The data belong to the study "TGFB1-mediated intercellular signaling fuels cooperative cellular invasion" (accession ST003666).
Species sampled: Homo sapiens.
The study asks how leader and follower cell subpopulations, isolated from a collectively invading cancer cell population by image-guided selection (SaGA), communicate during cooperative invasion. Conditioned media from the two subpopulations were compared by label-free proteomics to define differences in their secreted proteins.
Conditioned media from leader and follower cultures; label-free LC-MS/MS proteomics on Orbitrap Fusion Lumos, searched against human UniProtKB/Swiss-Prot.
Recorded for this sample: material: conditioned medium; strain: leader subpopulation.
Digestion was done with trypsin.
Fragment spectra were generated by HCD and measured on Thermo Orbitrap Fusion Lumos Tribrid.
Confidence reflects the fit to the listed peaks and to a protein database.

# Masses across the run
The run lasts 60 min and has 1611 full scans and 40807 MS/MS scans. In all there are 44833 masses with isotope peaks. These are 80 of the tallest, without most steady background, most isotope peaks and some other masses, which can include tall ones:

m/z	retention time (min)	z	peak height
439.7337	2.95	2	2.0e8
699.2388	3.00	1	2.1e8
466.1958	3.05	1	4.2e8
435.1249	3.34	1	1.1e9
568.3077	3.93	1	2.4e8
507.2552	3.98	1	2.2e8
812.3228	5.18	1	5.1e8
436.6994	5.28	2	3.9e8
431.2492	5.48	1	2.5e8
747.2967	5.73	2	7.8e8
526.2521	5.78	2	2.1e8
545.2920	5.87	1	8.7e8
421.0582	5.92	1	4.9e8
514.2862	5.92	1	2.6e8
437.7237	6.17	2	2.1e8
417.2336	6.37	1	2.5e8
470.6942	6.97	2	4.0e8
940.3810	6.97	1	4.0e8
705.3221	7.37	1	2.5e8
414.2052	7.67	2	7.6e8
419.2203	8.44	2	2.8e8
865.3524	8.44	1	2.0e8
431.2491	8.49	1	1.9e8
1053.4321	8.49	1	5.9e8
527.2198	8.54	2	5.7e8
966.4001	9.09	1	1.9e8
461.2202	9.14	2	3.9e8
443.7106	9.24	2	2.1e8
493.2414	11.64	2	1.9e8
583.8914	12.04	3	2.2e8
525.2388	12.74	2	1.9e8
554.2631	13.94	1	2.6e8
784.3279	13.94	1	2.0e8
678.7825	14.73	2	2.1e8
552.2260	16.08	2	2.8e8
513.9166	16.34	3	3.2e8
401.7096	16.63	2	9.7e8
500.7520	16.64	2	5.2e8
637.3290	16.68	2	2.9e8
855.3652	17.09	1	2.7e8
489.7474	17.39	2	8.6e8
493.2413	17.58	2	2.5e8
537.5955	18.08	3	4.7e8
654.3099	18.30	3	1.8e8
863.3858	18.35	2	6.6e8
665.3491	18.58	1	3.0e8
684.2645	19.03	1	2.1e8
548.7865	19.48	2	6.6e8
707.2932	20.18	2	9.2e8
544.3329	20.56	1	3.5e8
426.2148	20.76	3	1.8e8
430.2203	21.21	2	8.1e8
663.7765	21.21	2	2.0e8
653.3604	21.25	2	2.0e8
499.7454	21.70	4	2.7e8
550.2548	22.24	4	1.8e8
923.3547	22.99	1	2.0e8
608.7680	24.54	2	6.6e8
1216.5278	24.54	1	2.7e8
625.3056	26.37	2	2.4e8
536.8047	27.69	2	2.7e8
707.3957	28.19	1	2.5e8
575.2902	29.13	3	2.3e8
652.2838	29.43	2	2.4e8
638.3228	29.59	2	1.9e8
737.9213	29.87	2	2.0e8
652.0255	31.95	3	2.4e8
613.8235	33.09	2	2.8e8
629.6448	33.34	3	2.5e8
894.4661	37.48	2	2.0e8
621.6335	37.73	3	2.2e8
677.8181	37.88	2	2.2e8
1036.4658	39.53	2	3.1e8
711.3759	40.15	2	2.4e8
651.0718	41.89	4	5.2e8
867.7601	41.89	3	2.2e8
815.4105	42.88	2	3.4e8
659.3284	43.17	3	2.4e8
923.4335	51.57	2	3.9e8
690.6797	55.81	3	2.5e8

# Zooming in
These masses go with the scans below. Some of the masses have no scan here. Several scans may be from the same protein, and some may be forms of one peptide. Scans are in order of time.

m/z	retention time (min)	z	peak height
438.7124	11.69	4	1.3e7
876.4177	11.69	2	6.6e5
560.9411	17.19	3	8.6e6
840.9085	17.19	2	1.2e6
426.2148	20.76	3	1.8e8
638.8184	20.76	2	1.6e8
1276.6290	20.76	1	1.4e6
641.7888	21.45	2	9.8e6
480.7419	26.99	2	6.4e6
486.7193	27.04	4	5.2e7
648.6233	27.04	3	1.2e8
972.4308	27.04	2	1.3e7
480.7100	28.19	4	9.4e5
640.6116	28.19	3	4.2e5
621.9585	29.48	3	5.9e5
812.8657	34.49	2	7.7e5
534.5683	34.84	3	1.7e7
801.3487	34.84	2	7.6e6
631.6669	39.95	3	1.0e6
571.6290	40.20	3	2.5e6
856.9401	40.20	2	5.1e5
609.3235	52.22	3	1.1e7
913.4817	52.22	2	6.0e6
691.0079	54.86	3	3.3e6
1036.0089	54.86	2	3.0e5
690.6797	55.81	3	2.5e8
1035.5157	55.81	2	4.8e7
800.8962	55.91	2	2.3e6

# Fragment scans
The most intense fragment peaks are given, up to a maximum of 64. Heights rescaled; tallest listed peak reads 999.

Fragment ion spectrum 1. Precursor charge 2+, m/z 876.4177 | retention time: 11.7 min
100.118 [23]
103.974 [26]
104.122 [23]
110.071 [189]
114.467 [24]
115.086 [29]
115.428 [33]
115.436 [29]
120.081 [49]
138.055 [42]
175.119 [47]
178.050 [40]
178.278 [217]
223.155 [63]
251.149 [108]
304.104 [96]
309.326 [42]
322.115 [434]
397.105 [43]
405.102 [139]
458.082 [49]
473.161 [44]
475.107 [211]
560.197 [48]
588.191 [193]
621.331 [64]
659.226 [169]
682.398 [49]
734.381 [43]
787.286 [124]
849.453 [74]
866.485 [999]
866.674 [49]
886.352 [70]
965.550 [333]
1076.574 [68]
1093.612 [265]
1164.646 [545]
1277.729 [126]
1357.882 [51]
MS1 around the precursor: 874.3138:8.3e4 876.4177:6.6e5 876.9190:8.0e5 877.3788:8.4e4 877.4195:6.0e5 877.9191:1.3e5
Hits:
#1 DC[Cysteinyl]HLAQVPSHTVVAR (probable)
Peak annotations:
m/z 110.071: H immonium
m/z 175.119: y1
m/z 223.155: internal-HL-28
m/z 251.149: internal-HL
m/z 473.161: internal-C[Cysteinyl]HL
m/z 475.107: b3
m/z 560.197: a4
m/z 588.191: b4
m/z 621.331: internal-PSHTVV
m/z 659.226: b5
m/z 682.398: y6
m/z 787.286: b6
m/z 849.453: y8-17
m/z 866.485: y8
m/z 886.352: b7
m/z 965.550: y9
m/z 1076.574: y10-17
m/z 1093.612: y10
m/z 1164.646: y11
m/z 1277.729: y12

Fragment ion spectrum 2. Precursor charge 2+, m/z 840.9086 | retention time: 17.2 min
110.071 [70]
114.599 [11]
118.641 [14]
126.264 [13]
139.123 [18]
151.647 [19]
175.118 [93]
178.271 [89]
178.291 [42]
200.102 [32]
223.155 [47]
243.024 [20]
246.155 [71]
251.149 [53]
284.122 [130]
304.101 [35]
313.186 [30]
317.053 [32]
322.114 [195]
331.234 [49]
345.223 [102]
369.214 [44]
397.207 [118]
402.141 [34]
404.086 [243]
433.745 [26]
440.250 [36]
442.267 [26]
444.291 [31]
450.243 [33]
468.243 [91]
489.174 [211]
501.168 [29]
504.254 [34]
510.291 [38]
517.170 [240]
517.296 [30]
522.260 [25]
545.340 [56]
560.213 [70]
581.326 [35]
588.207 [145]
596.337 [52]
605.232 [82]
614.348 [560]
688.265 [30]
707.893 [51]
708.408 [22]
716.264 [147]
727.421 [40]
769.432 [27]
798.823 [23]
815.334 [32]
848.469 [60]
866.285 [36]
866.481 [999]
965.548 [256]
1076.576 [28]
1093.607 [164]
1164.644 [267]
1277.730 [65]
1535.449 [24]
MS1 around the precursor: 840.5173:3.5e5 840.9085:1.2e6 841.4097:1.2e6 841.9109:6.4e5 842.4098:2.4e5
Relative to scan 1, the neutral mass is about 71.02 Da lighter. The peaks in common include scan 1's y1, y8, y9, y10, y11 and y12. Moved by the same mass: that scan's b3 to 404.086, b4 to 517.170, b5 to 588.207, b6 to 716.264, b7 to 815.334.
Hits:
#1 DC[Trioxidation]HLAQVPSHTVVAR (probable)
Peak annotations:
m/z 110.071: H immonium
m/z 175.118: y1
m/z 200.102: internal-AQ
m/z 223.155: internal-HL-28
m/z 246.155: y2
m/z 251.149: internal-HL
m/z 313.186: internal-LAQ
m/z 345.223: y3
m/z 402.141: internal-C[Trioxidation]HL
m/z 404.086: b3
m/z 433.745: y8^2+
m/z 444.291: y4
m/z 450.243: internal-HLAQ
m/z 489.174: a4
m/z 517.170: b4
m/z 545.340: y5
m/z 560.213: a5
m/z 588.207: b5
m/z 688.265: a6
m/z 707.893: y13^2+
m/z 716.264: b6
m/z 769.432: y7
m/z 815.334: b7
m/z 848.469: y8-18
m/z 866.481: y8
m/z 965.548: y9
m/z 1076.576: y10-17
m/z 1093.607: y10
m/z 1164.644: y11
m/z 1277.730: y12

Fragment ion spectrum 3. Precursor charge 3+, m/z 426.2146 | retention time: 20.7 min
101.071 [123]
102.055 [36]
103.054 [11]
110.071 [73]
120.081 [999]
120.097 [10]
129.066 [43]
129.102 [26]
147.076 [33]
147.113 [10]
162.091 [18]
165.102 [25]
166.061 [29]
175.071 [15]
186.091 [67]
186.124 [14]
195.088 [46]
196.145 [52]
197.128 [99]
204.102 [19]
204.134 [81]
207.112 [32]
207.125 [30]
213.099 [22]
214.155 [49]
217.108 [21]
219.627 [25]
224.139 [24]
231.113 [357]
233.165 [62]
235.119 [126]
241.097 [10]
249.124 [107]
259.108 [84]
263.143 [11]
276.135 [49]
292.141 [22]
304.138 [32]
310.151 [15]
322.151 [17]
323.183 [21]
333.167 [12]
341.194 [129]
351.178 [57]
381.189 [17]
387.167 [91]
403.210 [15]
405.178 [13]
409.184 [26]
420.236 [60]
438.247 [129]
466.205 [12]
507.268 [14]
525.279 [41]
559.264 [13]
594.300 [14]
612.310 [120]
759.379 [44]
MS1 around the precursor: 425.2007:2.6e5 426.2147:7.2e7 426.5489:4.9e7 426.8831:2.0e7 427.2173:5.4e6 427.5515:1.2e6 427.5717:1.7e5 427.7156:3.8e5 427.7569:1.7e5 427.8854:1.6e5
Hits:
#1 EFQLFSSPHGK (secure)
Peak annotations:
m/z 101.071: Q immonium
m/z 102.055: a1
m/z 110.071: H immonium
m/z 120.081: F immonium
m/z 129.102: y1-18
m/z 147.076: internal-SS-28
m/z 147.113: y1
m/z 175.071: internal-SS
m/z 186.124: y2-18
m/z 195.088: internal-HG
m/z 204.134: y2
m/z 207.125: internal-PH-28
m/z 219.627: y4^2+
m/z 235.119: internal-PH
m/z 249.124: a2
m/z 259.108: b2-18
m/z 263.143: y5^2+
m/z 276.135: internal-FQ
m/z 292.141: internal-PHG
m/z 304.138: internal-SPH-18
m/z 322.151: internal-SPH
m/z 323.183: y3-18
m/z 341.194: y3
m/z 387.167: b3-18
m/z 405.178: b3
m/z 409.184: internal-SSPH
m/z 420.236: y4-18
m/z 438.247: y4
m/z 507.268: y5-18
m/z 525.279: y5
m/z 594.300: y6-18
m/z 612.310: y6
m/z 759.379: y7

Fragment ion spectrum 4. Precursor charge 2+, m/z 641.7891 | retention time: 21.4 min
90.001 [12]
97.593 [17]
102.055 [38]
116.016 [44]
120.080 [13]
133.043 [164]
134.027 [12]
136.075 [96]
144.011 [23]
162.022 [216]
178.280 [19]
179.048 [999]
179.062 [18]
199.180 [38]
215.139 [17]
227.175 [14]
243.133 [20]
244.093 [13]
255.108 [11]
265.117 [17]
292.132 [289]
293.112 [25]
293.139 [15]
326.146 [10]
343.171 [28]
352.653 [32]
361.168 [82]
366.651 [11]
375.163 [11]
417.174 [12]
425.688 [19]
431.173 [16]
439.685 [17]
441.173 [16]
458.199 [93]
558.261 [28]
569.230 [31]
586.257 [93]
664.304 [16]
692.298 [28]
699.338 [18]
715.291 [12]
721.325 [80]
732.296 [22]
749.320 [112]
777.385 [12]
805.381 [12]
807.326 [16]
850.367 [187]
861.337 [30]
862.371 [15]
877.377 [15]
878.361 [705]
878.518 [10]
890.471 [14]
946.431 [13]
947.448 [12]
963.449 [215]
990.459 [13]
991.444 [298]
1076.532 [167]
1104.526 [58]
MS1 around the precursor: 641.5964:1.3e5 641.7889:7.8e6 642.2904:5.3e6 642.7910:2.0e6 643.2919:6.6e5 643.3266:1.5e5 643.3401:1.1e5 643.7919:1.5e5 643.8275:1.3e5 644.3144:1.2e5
Hits:
#1 ADRDQYELLC[Carbamidomethyl] (secure)
Peak annotations:
m/z 102.055: E immonium
m/z 133.043: C(cam) immonium
m/z 136.075: Y immonium
m/z 179.048: y1
m/z 199.180: internal-LL-28
m/z 215.139: internal-EL-28
m/z 227.175: internal-LL
m/z 243.133: internal-EL
m/z 244.093: internal-DQ
m/z 265.117: internal-YE-28
m/z 292.132: y2
m/z 293.112: internal-YE
m/z 326.146: b3-17
m/z 343.171: b3
m/z 366.651: b6-17^2+
m/z 375.163: b6^2+
m/z 431.173: b7-17^2+
m/z 439.685: b7^2+
m/z 441.173: b4-17
m/z 458.199: b4
m/z 558.261: a5
m/z 569.230: b5-17
m/z 586.257: b5
m/z 721.325: a6
m/z 732.296: b6-17
m/z 749.320: b6
m/z 850.367: a7
m/z 861.337: b7-17
m/z 878.361: b7
m/z 963.449: a8
m/z 991.444: b8
m/z 1076.532: a9
m/z 1104.526: b9

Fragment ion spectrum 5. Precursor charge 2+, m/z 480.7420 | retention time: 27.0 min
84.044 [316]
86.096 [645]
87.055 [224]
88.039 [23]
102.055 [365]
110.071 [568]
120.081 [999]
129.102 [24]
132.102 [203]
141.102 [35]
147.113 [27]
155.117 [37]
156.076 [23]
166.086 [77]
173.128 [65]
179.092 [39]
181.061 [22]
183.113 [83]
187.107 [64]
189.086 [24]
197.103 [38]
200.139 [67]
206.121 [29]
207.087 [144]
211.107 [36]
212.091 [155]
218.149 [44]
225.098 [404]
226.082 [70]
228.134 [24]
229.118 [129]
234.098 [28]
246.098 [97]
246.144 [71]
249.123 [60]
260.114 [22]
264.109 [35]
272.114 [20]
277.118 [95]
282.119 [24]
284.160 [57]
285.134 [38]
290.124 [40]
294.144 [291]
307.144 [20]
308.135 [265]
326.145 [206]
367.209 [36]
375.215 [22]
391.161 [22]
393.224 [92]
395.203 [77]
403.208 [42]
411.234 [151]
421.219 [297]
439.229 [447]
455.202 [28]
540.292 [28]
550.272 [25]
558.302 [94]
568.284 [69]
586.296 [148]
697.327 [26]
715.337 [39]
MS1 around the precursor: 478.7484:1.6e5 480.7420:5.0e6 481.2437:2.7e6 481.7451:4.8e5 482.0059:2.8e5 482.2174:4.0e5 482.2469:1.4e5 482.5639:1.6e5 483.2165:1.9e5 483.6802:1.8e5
Hits:
#1 HSTIFENL (secure)
Peak annotations:
m/z 84.044: E-18 immonium
m/z 86.096: L/I immonium
m/z 87.055: N immonium
m/z 102.055: E immonium
m/z 110.071: H immonium
m/z 120.081: F immonium
m/z 132.102: y1
m/z 189.086: internal-ST
m/z 197.103: a2
m/z 207.087: b2-18
m/z 225.098: b2
m/z 228.134: y2-18
m/z 229.118: y2-17
m/z 246.144: y2
m/z 249.123: internal-FE-28
m/z 277.118: internal-FE
m/z 308.135: b3-18
m/z 326.145: b3
m/z 391.161: internal-FEN
m/z 411.234: a4
m/z 421.219: b4-18
m/z 439.229: b4
m/z 558.302: a5
m/z 568.284: b5-18
m/z 586.296: b5
m/z 697.327: b6-18
m/z 715.337: b6

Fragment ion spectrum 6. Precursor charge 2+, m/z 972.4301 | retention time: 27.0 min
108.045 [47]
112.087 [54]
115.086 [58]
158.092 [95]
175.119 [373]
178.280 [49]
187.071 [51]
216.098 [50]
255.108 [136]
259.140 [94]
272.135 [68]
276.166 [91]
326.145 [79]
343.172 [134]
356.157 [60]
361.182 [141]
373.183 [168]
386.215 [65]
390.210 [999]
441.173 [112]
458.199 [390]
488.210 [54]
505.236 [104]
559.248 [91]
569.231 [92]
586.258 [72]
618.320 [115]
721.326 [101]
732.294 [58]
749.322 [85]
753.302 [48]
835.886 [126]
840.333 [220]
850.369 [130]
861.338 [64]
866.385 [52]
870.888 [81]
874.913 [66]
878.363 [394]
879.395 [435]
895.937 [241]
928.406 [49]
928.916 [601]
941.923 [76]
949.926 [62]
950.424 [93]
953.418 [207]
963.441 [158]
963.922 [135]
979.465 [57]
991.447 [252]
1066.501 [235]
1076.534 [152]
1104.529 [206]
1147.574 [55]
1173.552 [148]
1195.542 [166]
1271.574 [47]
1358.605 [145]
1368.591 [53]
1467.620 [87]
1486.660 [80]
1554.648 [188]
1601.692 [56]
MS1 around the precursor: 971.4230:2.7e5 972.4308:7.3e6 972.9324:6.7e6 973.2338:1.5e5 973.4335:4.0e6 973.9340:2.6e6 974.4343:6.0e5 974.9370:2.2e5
Relative to scan 4, the neutral mass is about 661.28 Da heavier. The peaks in common include scan 4's b3, b4, b5, b6, b7, b8 and b9. Shifted by that mass: that scan's y1 to 840.333 (y6 here), y2 to 953.418 (y7 here).
Hits:
#1 ADRDQYELLC[Cysteinyl]LDNTR (probable)
Peak annotations:
m/z 112.087: R-17 immonium
m/z 158.092: y1-17
m/z 175.119: y1
m/z 187.071: b2
m/z 216.098: internal-NT
m/z 259.140: y2-17
m/z 272.135: internal-DR
m/z 276.166: y2
m/z 326.145: b3-17
m/z 343.172: b3
m/z 373.183: y3-17
m/z 390.210: y3
m/z 441.173: b4-17
m/z 458.199: b4
m/z 488.210: y4-17
m/z 505.236: y4
m/z 569.231: b5-17
m/z 586.258: b5
m/z 618.320: y5
m/z 721.326: a6
m/z 732.294: b6-17
m/z 749.322: b6
m/z 840.333: y6
m/z 850.369: a7
m/z 861.338: b7-17
m/z 870.888: y13-17^2+
m/z 878.363: b7
m/z 879.395: y13^2+
m/z 928.406: y14-17^2+
m/z 953.418: y7
m/z 963.922: precursor-17^2+
m/z 991.447: b8
m/z 1066.501: y8
m/z 1076.534: a9
m/z 1104.529: b9
m/z 1195.542: y9
m/z 1358.605: y10
m/z 1486.660: y11
m/z 1554.648: b12
m/z 1601.692: y12

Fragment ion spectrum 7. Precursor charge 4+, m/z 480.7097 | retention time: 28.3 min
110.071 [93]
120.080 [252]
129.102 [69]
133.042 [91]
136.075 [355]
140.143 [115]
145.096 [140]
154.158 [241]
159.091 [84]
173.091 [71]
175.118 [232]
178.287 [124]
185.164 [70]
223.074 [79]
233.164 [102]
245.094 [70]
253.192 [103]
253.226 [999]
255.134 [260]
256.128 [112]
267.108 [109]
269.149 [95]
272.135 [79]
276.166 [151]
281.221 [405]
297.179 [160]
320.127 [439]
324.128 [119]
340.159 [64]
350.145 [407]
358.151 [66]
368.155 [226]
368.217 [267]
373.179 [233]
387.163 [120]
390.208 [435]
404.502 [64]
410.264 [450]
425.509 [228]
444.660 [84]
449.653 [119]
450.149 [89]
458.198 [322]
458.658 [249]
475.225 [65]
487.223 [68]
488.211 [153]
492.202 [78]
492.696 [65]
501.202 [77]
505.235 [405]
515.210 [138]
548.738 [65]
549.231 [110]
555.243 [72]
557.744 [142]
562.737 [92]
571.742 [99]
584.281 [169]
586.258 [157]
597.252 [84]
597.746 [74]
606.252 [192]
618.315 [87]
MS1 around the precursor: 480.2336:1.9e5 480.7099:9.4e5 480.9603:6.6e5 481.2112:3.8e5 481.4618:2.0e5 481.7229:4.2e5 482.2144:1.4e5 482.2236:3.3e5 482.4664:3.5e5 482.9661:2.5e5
Relative to scan 6, this peptide measures about 24.04 Da lighter. Shared peaks include scan 6's b4, b5, y1, y2, y3, y4 and y5.
Hits:
#1 ADRDQYELLC[Carbamidomethyl]LDNTR and a calcium ion in place of two protons (+37.947 Da), position not fixed by the fragments (probable)
Peak annotations:
m/z 133.042: C(cam) immonium
m/z 136.075: Y immonium
m/z 175.118: y1
m/z 276.166: y2
m/z 373.179: y3-17
m/z 387.163: internal-DRD
m/z 390.208: y3
m/z 449.653: b7-18^2+
m/z 450.149: b7-17^2+
m/z 458.198: b4
m/z 458.658: b7^2+
m/z 487.223: y4-18
m/z 488.211: y4-17
m/z 505.235: y4
m/z 562.737: b9-18^2+
m/z 571.742: b9^2+
m/z 586.258: b5
m/z 618.315: y5

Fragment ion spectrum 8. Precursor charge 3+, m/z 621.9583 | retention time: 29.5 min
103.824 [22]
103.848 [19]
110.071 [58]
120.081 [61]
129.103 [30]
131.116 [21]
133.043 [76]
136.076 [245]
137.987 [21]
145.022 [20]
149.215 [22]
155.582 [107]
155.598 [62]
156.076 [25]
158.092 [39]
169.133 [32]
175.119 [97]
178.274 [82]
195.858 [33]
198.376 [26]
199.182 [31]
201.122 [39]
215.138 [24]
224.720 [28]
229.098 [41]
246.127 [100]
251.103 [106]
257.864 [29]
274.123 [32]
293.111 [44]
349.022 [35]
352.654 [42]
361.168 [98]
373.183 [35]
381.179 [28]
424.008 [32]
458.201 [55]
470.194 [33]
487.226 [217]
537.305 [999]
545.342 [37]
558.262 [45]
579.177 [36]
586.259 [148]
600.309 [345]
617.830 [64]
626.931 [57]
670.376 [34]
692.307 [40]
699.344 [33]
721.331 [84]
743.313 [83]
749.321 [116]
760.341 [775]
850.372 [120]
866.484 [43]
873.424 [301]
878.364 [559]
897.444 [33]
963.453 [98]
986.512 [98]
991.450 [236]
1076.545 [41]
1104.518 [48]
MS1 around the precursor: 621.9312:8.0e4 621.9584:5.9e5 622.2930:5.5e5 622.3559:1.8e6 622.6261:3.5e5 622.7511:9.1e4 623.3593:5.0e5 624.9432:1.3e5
Relative to scan 7, this peptide measures about 55.96 Da lighter. Shared peaks include that scan's b4, b5 and y1.
Hits:
#1 ADRDQYELLC[Carbamidomethyl]LD[Dehydrated]NTR (probable)
Peak annotations:
m/z 133.043: C(cam) immonium
m/z 136.076: Y immonium
m/z 158.092: y1-17
m/z 175.119: y1
m/z 246.127: internal-LC[Carbamidomethyl]-28
m/z 274.123: internal-LC[Carbamidomethyl]
m/z 293.111: internal-YE
m/z 373.183: y3-17
m/z 458.201: b4
m/z 470.194: y4-17
m/z 487.226: y4
m/z 558.262: a5
m/z 586.259: b5
m/z 600.309: y5
m/z 721.331: a6
m/z 743.313: y6-17
m/z 749.321: b6
m/z 760.341: y6
m/z 850.372: a7
m/z 873.424: y7
m/z 878.364: b7
m/z 963.453: a8
m/z 986.512: y8
m/z 991.450: b8

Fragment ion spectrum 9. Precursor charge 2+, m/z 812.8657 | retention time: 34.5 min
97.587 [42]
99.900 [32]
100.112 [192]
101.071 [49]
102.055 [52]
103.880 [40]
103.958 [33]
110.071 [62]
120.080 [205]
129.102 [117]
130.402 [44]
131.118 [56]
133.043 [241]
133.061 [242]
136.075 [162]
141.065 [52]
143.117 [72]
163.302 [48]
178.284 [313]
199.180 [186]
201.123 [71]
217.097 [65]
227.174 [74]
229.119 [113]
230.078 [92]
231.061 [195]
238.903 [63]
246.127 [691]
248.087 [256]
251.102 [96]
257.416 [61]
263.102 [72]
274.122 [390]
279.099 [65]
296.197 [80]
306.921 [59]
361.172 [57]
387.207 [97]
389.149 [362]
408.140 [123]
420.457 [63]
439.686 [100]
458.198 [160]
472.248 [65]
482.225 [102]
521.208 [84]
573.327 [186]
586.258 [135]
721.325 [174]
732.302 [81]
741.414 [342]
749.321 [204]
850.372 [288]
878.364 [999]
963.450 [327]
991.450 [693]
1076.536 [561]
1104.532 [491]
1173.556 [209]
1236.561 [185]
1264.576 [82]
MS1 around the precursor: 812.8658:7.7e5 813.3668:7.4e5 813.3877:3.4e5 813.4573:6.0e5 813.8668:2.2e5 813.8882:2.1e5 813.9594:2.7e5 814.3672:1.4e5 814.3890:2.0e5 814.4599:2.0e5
Against scan 4, the neutral mass is about 342.15 Da heavier. Shared peaks include scan 4's b4, b5, b6, b7, b7^2+, b8 and b9. Moved by the same mass: scan 4's y1 to 521.208 (y4 here).
Hits:
#1 ADRDQYELLC[Carbamidomethyl]LDN (secure)
Peak annotations:
m/z 101.071: Q immonium
m/z 102.055: E immonium
m/z 133.043: C(cam) immonium
m/z 133.061: y1
m/z 136.075: Y immonium
m/z 230.078: y2-18
m/z 231.061: y2-17
m/z 248.087: y2
m/z 361.172: y3
m/z 387.207: internal-LLC[Carbamidomethyl]
m/z 389.149: internal-C[Carbamidomethyl]LD
m/z 439.686: b7^2+
m/z 458.198: b4
m/z 521.208: y4
m/z 586.258: b5
m/z 721.325: a6
m/z 749.321: b6
m/z 850.372: a7
m/z 878.364: b7
m/z 963.450: a8
m/z 991.450: b8
m/z 1076.536: a9
m/z 1104.532: b9

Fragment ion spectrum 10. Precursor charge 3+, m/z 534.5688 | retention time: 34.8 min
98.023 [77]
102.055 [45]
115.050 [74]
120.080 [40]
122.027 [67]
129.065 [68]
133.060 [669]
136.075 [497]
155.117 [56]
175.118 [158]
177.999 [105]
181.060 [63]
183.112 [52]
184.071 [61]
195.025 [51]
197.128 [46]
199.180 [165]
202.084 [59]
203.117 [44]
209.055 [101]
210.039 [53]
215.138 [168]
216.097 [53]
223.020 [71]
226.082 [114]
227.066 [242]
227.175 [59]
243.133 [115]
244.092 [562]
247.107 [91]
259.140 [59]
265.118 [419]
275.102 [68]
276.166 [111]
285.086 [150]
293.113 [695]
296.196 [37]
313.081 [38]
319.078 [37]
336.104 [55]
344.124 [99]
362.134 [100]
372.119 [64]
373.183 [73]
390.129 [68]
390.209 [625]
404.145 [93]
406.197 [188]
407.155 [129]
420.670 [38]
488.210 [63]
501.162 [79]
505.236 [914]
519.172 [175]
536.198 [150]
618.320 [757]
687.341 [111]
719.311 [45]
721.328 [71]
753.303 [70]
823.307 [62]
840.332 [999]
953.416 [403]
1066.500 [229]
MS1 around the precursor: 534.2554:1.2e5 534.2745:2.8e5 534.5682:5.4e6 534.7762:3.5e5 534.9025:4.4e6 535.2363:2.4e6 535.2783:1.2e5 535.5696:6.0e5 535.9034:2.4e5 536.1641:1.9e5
Against scan 6, this peptide measures about 342.16 Da lighter. Recurring here: scan 6's y1, y2, y3, y4, y5, y6, y7 and y8. Shifted by that mass: scan 6's b5 to 244.092 (b2 here), b6 to 407.155 (b3 here), b7 to 536.198 (b4 here).
Hits:
#1 DQYELLC[Cysteinyl]LDNTR (probable)
Peak annotations:
m/z 102.055: E immonium
m/z 136.075: Y immonium
m/z 175.118: y1
m/z 199.180: internal-LL-28
m/z 215.138: internal-EL-28
m/z 216.097: a2
m/z 226.082: b2-18
m/z 227.066: b2-17
m/z 227.175: internal-LL
m/z 243.133: internal-EL
m/z 244.092: b2
m/z 259.140: y2-17
m/z 265.118: internal-YE-28
m/z 275.102: internal-YE-18
m/z 276.166: y2
m/z 293.113: internal-YE
m/z 336.104: internal-LC[Cysteinyl]
m/z 373.183: y3-17
m/z 390.129: b3-17
m/z 390.209: y3
m/z 406.197: internal-YEL
m/z 407.155: b3
m/z 420.670: y6^2+
m/z 488.210: y4-17
m/z 505.236: y4
m/z 519.172: b4-17
m/z 536.198: b4
m/z 618.320: y5
m/z 823.307: y6-17
m/z 840.332: y6
m/z 953.416: y7
m/z 1066.500: y8

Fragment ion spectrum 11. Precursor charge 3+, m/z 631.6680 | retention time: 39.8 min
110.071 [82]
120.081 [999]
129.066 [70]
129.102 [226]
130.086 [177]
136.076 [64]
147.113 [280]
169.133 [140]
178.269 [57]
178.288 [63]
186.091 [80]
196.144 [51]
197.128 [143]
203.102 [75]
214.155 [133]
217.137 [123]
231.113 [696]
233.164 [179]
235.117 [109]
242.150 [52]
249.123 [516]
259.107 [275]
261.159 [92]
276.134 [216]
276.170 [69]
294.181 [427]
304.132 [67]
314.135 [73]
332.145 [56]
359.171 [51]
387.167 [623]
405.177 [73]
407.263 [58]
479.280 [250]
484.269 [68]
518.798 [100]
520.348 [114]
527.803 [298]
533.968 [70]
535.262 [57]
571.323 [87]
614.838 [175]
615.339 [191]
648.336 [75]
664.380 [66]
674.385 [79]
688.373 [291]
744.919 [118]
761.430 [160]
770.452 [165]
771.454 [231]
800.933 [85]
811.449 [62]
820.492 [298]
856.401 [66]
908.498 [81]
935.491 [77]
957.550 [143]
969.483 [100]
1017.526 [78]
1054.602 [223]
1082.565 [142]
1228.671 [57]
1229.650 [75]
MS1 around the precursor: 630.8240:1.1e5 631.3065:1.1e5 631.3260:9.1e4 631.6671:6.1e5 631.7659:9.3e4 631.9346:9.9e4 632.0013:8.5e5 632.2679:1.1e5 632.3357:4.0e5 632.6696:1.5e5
Against scan 3, the neutral mass is about 616.36 Da heavier. Recurring here: scan 3's b3 and y1. Moved by the same mass, divided by the ion's charge: scan 3's y2 to 820.492 (y7 here), y3 to 957.550 (y8 here), y4 to 1054.602 (y9 here), y4^2+ to 527.803 (y9^2+ here), y5^2+ to 571.323 (y10^2+ here).
Hits:
#1 EFQLFSSPHGKDLLFK (secure)
Peak annotations:
m/z 110.071: H immonium
m/z 120.081: F immonium
m/z 129.102: y1-18
m/z 130.086: y1-17
m/z 147.113: y1
m/z 214.155: internal-QL-28
m/z 233.164: internal-LF-28
m/z 235.117: internal-PH
m/z 242.150: internal-QL
m/z 249.123: a2
m/z 259.107: b2-18
m/z 261.159: internal-LF
m/z 276.134: internal-FQ
m/z 276.170: y2-18
m/z 294.181: y2
m/z 387.167: b3-18
m/z 405.177: b3
m/z 407.263: y3
m/z 479.280: y8^2+
m/z 518.798: y9-18^2+
m/z 520.348: y4
m/z 527.803: y9^2+
m/z 535.262: internal-PHGKD
m/z 571.323: y10^2+
m/z 614.838: y11^2+
m/z 615.339: y11^2+ M+1
m/z 688.373: y12^2+
m/z 744.919: y13^2+
m/z 820.492: y7
m/z 957.550: y8
m/z 1054.602: y9
m/z 1228.671: y11

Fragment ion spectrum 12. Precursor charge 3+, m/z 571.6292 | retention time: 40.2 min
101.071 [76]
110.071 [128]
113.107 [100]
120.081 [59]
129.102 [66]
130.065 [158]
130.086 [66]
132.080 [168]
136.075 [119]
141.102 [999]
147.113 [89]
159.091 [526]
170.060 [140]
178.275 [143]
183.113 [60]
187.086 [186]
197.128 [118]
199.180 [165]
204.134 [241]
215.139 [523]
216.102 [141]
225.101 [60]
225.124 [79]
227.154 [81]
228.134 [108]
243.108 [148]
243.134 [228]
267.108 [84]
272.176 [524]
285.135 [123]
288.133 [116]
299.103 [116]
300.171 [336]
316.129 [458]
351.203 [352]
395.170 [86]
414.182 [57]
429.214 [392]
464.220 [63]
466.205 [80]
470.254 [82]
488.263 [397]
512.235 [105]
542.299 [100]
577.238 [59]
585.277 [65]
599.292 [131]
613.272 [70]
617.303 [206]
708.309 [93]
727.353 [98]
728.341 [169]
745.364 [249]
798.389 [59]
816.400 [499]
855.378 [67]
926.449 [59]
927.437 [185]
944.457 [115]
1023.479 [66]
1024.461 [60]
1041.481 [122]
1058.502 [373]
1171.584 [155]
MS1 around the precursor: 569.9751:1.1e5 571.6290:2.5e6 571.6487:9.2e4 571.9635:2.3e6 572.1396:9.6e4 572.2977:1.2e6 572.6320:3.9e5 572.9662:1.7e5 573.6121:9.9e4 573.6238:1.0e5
Hits:
#1 IWELLNQAQEHFGK (secure)
Peak annotations:
m/z 101.071: Q immonium
m/z 110.071: H immonium
m/z 120.081: F immonium
m/z 129.102: y1-18
m/z 130.086: y1-17
m/z 147.113: y1
m/z 159.091: W immonium
m/z 204.134: y2
m/z 215.139: internal-EL-28
m/z 225.124: internal-EL-18
m/z 228.134: internal-LN
m/z 243.108: internal-NQ
m/z 243.134: internal-EL
m/z 267.108: internal-EH
m/z 272.176: a2
m/z 285.135: internal-HF
m/z 288.133: internal-WE-28
m/z 300.171: b2
m/z 316.129: internal-WE
m/z 351.203: y3
m/z 395.170: internal-QEH
m/z 429.214: b3
m/z 464.220: y8-17^2+
m/z 466.205: internal-AQEH
m/z 470.254: y4-18
m/z 488.263: y4
m/z 542.299: b4
m/z 599.292: y5-18
m/z 617.303: y5
m/z 727.353: y6-18
m/z 728.341: y6-17
m/z 745.364: y6
m/z 798.389: y7-18
m/z 816.400: y7
m/z 926.449: y8-18
m/z 927.437: y8-17
m/z 944.457: y8
m/z 1041.481: y9-17
m/z 1058.502: y9
m/z 1171.584: y10

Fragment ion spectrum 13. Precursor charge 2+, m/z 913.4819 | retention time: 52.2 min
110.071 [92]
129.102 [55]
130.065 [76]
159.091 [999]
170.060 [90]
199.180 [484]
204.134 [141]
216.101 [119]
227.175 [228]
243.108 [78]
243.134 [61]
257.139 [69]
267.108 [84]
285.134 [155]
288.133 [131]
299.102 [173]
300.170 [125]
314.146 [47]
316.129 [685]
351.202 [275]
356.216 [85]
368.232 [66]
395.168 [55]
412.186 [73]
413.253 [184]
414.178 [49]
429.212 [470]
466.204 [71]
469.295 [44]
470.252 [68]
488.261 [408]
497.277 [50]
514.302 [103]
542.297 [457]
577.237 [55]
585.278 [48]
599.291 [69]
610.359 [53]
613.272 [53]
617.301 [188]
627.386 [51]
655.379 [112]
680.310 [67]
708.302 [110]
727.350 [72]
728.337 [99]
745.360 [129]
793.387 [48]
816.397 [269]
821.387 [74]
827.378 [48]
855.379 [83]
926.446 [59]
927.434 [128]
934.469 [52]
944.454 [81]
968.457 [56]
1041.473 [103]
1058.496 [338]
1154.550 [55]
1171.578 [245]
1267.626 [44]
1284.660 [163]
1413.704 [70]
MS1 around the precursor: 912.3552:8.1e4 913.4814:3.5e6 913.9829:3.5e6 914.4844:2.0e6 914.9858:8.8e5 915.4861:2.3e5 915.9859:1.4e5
Relative to scan 12, this peptide measures about 113.08 Da heavier. Recurring here: that scan's y3, y4, y5, y6, y7, y8, y9 and y10. Shifted by that mass: that scan's b2 to 413.253 (b3 here), b3 to 542.297 (b4 here), b4 to 655.379 (b5 here).
Hits:
#1 LIWELLNQAQEHFGK (secure)
Peak annotations:
m/z 110.071: H immonium
m/z 129.102: y1-18
m/z 159.091: W immonium
m/z 199.180: a2
m/z 204.134: y2
m/z 227.175: b2
m/z 243.108: internal-NQ
m/z 243.134: internal-EL
m/z 257.139: internal-HF-28
m/z 267.108: internal-EH
m/z 285.134: internal-HF
m/z 288.133: internal-WE-28
m/z 300.170: internal-IW
m/z 314.146: internal-NQA
m/z 316.129: internal-WE
m/z 351.202: y3
m/z 356.216: internal-ELL
m/z 395.168: internal-QEH
m/z 413.253: b3
m/z 414.178: internal-EHF
m/z 429.212: internal-IWE
m/z 466.204: internal-AQEH
m/z 470.252: y4-18
m/z 488.261: y4
m/z 514.302: a4
m/z 542.297: b4
m/z 599.291: y5-18
m/z 617.301: y5
m/z 627.386: a5
m/z 655.379: b5
m/z 727.350: y6-18
m/z 728.337: y6-17
m/z 745.360: y6
m/z 816.397: y7
m/z 926.446: y8-18
m/z 927.434: y8-17
m/z 944.454: y8
m/z 1041.473: y9-17
m/z 1058.496: y9
m/z 1154.550: y10-17
m/z 1171.578: y10
m/z 1284.660: y11
m/z 1413.704: y12

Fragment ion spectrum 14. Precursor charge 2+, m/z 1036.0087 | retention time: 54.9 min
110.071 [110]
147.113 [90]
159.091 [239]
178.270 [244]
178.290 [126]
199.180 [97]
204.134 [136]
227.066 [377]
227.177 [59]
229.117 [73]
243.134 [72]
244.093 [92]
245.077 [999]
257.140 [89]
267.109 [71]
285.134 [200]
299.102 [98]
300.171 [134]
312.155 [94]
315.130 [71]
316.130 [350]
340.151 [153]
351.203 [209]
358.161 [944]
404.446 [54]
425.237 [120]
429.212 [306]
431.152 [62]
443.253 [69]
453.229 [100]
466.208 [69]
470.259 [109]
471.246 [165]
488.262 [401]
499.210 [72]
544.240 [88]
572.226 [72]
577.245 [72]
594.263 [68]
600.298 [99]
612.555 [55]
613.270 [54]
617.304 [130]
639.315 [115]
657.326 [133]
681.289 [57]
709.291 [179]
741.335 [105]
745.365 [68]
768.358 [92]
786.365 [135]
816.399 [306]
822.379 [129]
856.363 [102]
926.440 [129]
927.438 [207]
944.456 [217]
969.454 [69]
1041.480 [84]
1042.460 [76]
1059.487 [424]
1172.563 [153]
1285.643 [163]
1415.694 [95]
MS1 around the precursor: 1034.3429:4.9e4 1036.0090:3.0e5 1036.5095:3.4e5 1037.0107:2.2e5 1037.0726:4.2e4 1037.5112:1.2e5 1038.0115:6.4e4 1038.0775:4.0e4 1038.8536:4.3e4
Compared with scan 13, the neutral mass is about 245.05 Da heavier. Shared peaks include that scan's y2, y3, y4, y5, y6, y7 and y8.
Hits:
#1 EDLIWELLN[Deamidated]QAQEHFGK (secure)
Peak annotations:
m/z 110.071: H immonium
m/z 147.113: y1
m/z 159.091: W immonium
m/z 199.180: internal-LI-28
m/z 204.134: y2
m/z 227.066: b2-18
m/z 227.177: internal-LI
m/z 229.117: internal-DL
m/z 243.134: internal-EL
m/z 244.093: internal-N[Deamidated]Q
m/z 245.077: b2
m/z 257.140: internal-HF-28
m/z 267.109: internal-EH
m/z 285.134: internal-HF
m/z 300.171: internal-IW
m/z 315.130: internal-N[Deamidated]QA
m/z 316.130: internal-WE
m/z 340.151: b3-18
m/z 351.203: y3
m/z 358.161: b3
m/z 429.212: internal-IWE
m/z 443.253: a4
m/z 453.229: b4-18
m/z 466.208: internal-AQEH
m/z 470.259: internal-LLN[Deamidated]Q
m/z 471.246: b4
m/z 488.262: y4
m/z 617.304: y5
m/z 639.315: b5-18
m/z 657.326: b5
m/z 745.365: y6
m/z 768.358: b6-18
m/z 786.365: b6
m/z 816.399: y7
m/z 926.440: y8-18
m/z 927.438: y8-17
m/z 944.456: y8
m/z 1041.480: y9-18
m/z 1042.460: y9-17
m/z 1059.487: y9
m/z 1172.563: y10
m/z 1285.643: y11

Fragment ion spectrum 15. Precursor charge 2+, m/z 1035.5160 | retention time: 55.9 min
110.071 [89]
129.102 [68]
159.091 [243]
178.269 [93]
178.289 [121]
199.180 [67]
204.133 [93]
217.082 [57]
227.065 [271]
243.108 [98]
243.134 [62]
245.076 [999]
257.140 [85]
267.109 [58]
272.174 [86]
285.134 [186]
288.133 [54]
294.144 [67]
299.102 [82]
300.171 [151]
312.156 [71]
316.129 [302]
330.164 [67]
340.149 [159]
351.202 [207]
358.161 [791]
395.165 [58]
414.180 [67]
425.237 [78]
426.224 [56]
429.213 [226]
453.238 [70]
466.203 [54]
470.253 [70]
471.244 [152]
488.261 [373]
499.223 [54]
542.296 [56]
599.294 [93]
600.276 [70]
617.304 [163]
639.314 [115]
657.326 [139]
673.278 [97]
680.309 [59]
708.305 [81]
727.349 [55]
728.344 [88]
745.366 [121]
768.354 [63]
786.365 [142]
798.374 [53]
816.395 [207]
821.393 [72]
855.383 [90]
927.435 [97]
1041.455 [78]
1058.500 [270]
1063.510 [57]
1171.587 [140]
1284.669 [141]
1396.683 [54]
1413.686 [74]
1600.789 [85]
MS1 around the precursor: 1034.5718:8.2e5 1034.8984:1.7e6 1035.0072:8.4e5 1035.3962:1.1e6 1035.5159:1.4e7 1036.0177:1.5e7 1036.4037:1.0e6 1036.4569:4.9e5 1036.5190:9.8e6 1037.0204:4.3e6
Relative to scan 14, this peptide measures about 0.99 Da lighter. The peaks in common include scan 14's b5, b6, y2, y3, y4, y5, y6 and y7. Shifted by that mass: scan 14's y9 to 1058.500, y10 to 1171.587, y11 to 1284.669.
Hits:
#1 EDLIWELLNQAQEHFGK (secure)
Peak annotations:
m/z 110.071: H immonium
m/z 129.102: y1-18
m/z 159.091: W immonium
m/z 204.133: y2
m/z 217.082: a2
m/z 227.065: b2-18
m/z 243.108: internal-NQ
m/z 243.134: internal-EL
m/z 245.076: b2
m/z 257.140: internal-HF-28
m/z 267.109: internal-EH
m/z 272.174: internal-IW-28
m/z 285.134: internal-HF
m/z 288.133: internal-WE-28
m/z 300.171: internal-IW
m/z 316.129: internal-WE
m/z 330.164: a3
m/z 340.149: b3-18
m/z 351.202: y3
m/z 358.161: b3
m/z 395.165: internal-QEH
m/z 414.180: internal-EHF
m/z 429.213: internal-IWE
m/z 453.238: b4-18
m/z 466.203: internal-AQEH
m/z 470.253: y4-18
m/z 471.244: b4
m/z 488.261: y4
m/z 542.296: internal-LIWE
m/z 599.294: y5-18
m/z 600.276: y5-17
m/z 617.304: y5
m/z 639.314: b5-18
m/z 657.326: b5
m/z 727.349: y6-18
m/z 745.366: y6
m/z 768.354: b6-18
m/z 786.365: b6
m/z 816.395: y7
m/z 927.435: y8-17
m/z 1058.500: y9
m/z 1171.587: y10
m/z 1284.669: y11
m/z 1396.683: y12-17

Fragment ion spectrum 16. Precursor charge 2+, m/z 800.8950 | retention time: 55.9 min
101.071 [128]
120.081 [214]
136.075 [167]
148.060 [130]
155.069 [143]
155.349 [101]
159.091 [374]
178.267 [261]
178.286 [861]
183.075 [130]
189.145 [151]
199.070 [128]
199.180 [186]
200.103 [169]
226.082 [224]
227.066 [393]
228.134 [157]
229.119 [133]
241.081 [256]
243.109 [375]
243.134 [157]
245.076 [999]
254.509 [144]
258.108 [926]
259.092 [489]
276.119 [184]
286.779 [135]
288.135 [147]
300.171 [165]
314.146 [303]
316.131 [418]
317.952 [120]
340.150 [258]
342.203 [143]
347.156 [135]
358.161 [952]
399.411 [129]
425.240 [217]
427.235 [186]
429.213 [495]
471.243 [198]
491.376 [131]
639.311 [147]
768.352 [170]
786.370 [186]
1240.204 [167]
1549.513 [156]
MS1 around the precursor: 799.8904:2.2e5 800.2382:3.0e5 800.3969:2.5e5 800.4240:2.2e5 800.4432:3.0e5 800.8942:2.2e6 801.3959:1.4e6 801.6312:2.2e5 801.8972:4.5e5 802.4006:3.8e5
Against scan 15, the neutral mass is about 469.24 Da lighter. The peaks in common include that scan's b2, b3, b4 and b6. Shifted by that mass: that scan's y5 to 148.060 (y1 here), y6 to 276.119 (y2 here), y7 to 347.156 (y3 here).
Hits:
#1 EDLIWELLNQAQE (secure)
Peak annotations:
m/z 101.071: Q immonium
m/z 148.060: y1
m/z 159.091: W immonium
m/z 200.103: internal-QA
m/z 227.066: b2-18
m/z 228.134: internal-LN
m/z 229.119: internal-DL
m/z 243.109: internal-NQ
m/z 243.134: internal-EL
m/z 245.076: b2
m/z 258.108: y2-18
m/z 259.092: y2-17
m/z 276.119: y2
m/z 288.135: internal-WE-28
m/z 300.171: internal-IW
m/z 314.146: internal-NQA
m/z 316.131: internal-WE
m/z 340.150: b3-18
m/z 342.203: internal-DLI
m/z 347.156: y3
m/z 358.161: b3
m/z 429.213: internal-IWE
m/z 471.243: b4
m/z 639.311: b5-18
m/z 768.352: b6-18
m/z 786.370: b6

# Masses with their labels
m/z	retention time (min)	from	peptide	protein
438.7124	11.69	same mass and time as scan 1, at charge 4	DC[Cysteinyl]HLAQVPSHTVVAR	TF
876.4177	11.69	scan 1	DC[Cysteinyl]HLAQVPSHTVVAR	TF
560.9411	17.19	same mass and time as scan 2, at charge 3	DC[Trioxidation]HLAQVPSHTVVAR	TF
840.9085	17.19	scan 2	DC[Trioxidation]HLAQVPSHTVVAR	TF
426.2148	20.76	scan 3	EFQLFSSPHGK	TF
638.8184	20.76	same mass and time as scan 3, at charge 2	EFQLFSSPHGK	TF
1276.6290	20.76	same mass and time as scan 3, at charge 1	EFQLFSSPHGK	TF
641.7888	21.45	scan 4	ADRDQYELLC[Carbamidomethyl]	TF
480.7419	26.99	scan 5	HSTIFENL	TF
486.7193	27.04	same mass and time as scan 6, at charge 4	ADRDQYELLC[Cysteinyl]LDNTR	TF
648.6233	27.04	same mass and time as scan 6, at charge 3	ADRDQYELLC[Cysteinyl]LDNTR	TF
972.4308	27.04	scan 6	ADRDQYELLC[Cysteinyl]LDNTR	TF
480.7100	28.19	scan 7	ADRDQYELLC[Carbamidomethyl]LDNTR + a calcium ion in place of two protons (+37.947 Da) (site open)	TF
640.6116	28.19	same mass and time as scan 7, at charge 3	ADRDQYELLC[Carbamidomethyl]LDNTR, carrying a calcium ion in place of two protons (+37.947 Da) at an undetermined site	TF
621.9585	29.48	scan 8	ADRDQYELLC[Carbamidomethyl]LD[Dehydrated]NTR	TF
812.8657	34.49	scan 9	ADRDQYELLC[Carbamidomethyl]LDN	TF
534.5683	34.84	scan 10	DQYELLC[Cysteinyl]LDNTR	TF
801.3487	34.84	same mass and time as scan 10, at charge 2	DQYELLC[Cysteinyl]LDNTR	TF
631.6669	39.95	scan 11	EFQLFSSPHGKDLLFK	TF
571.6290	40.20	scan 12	IWELLNQAQEHFGK	TF
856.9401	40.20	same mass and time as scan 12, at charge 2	IWELLNQAQEHFGK	TF
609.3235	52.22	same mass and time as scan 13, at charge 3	LIWELLNQAQEHFGK	TF
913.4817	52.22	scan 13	LIWELLNQAQEHFGK	TF
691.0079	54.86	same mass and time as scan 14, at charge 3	EDLIWELLN[Deamidated]QAQEHFGK	TF
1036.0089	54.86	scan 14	EDLIWELLN[Deamidated]QAQEHFGK	TF
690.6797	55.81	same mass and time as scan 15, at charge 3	EDLIWELLNQAQEHFGK	TF
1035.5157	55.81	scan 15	EDLIWELLNQAQEHFGK	TF
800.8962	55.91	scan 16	EDLIWELLNQAQE	TF

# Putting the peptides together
- Scans 1, 2, 3, 4, 5, 6, 7, 8, 9, 10, 11, 12, 13, 14, 15 and 16: 12 peptides of Serotransferrin (TF, P02787). These scans cover residues 226-233, 237-251, 259-273, 279-295 and 300-315 of its 698 residues.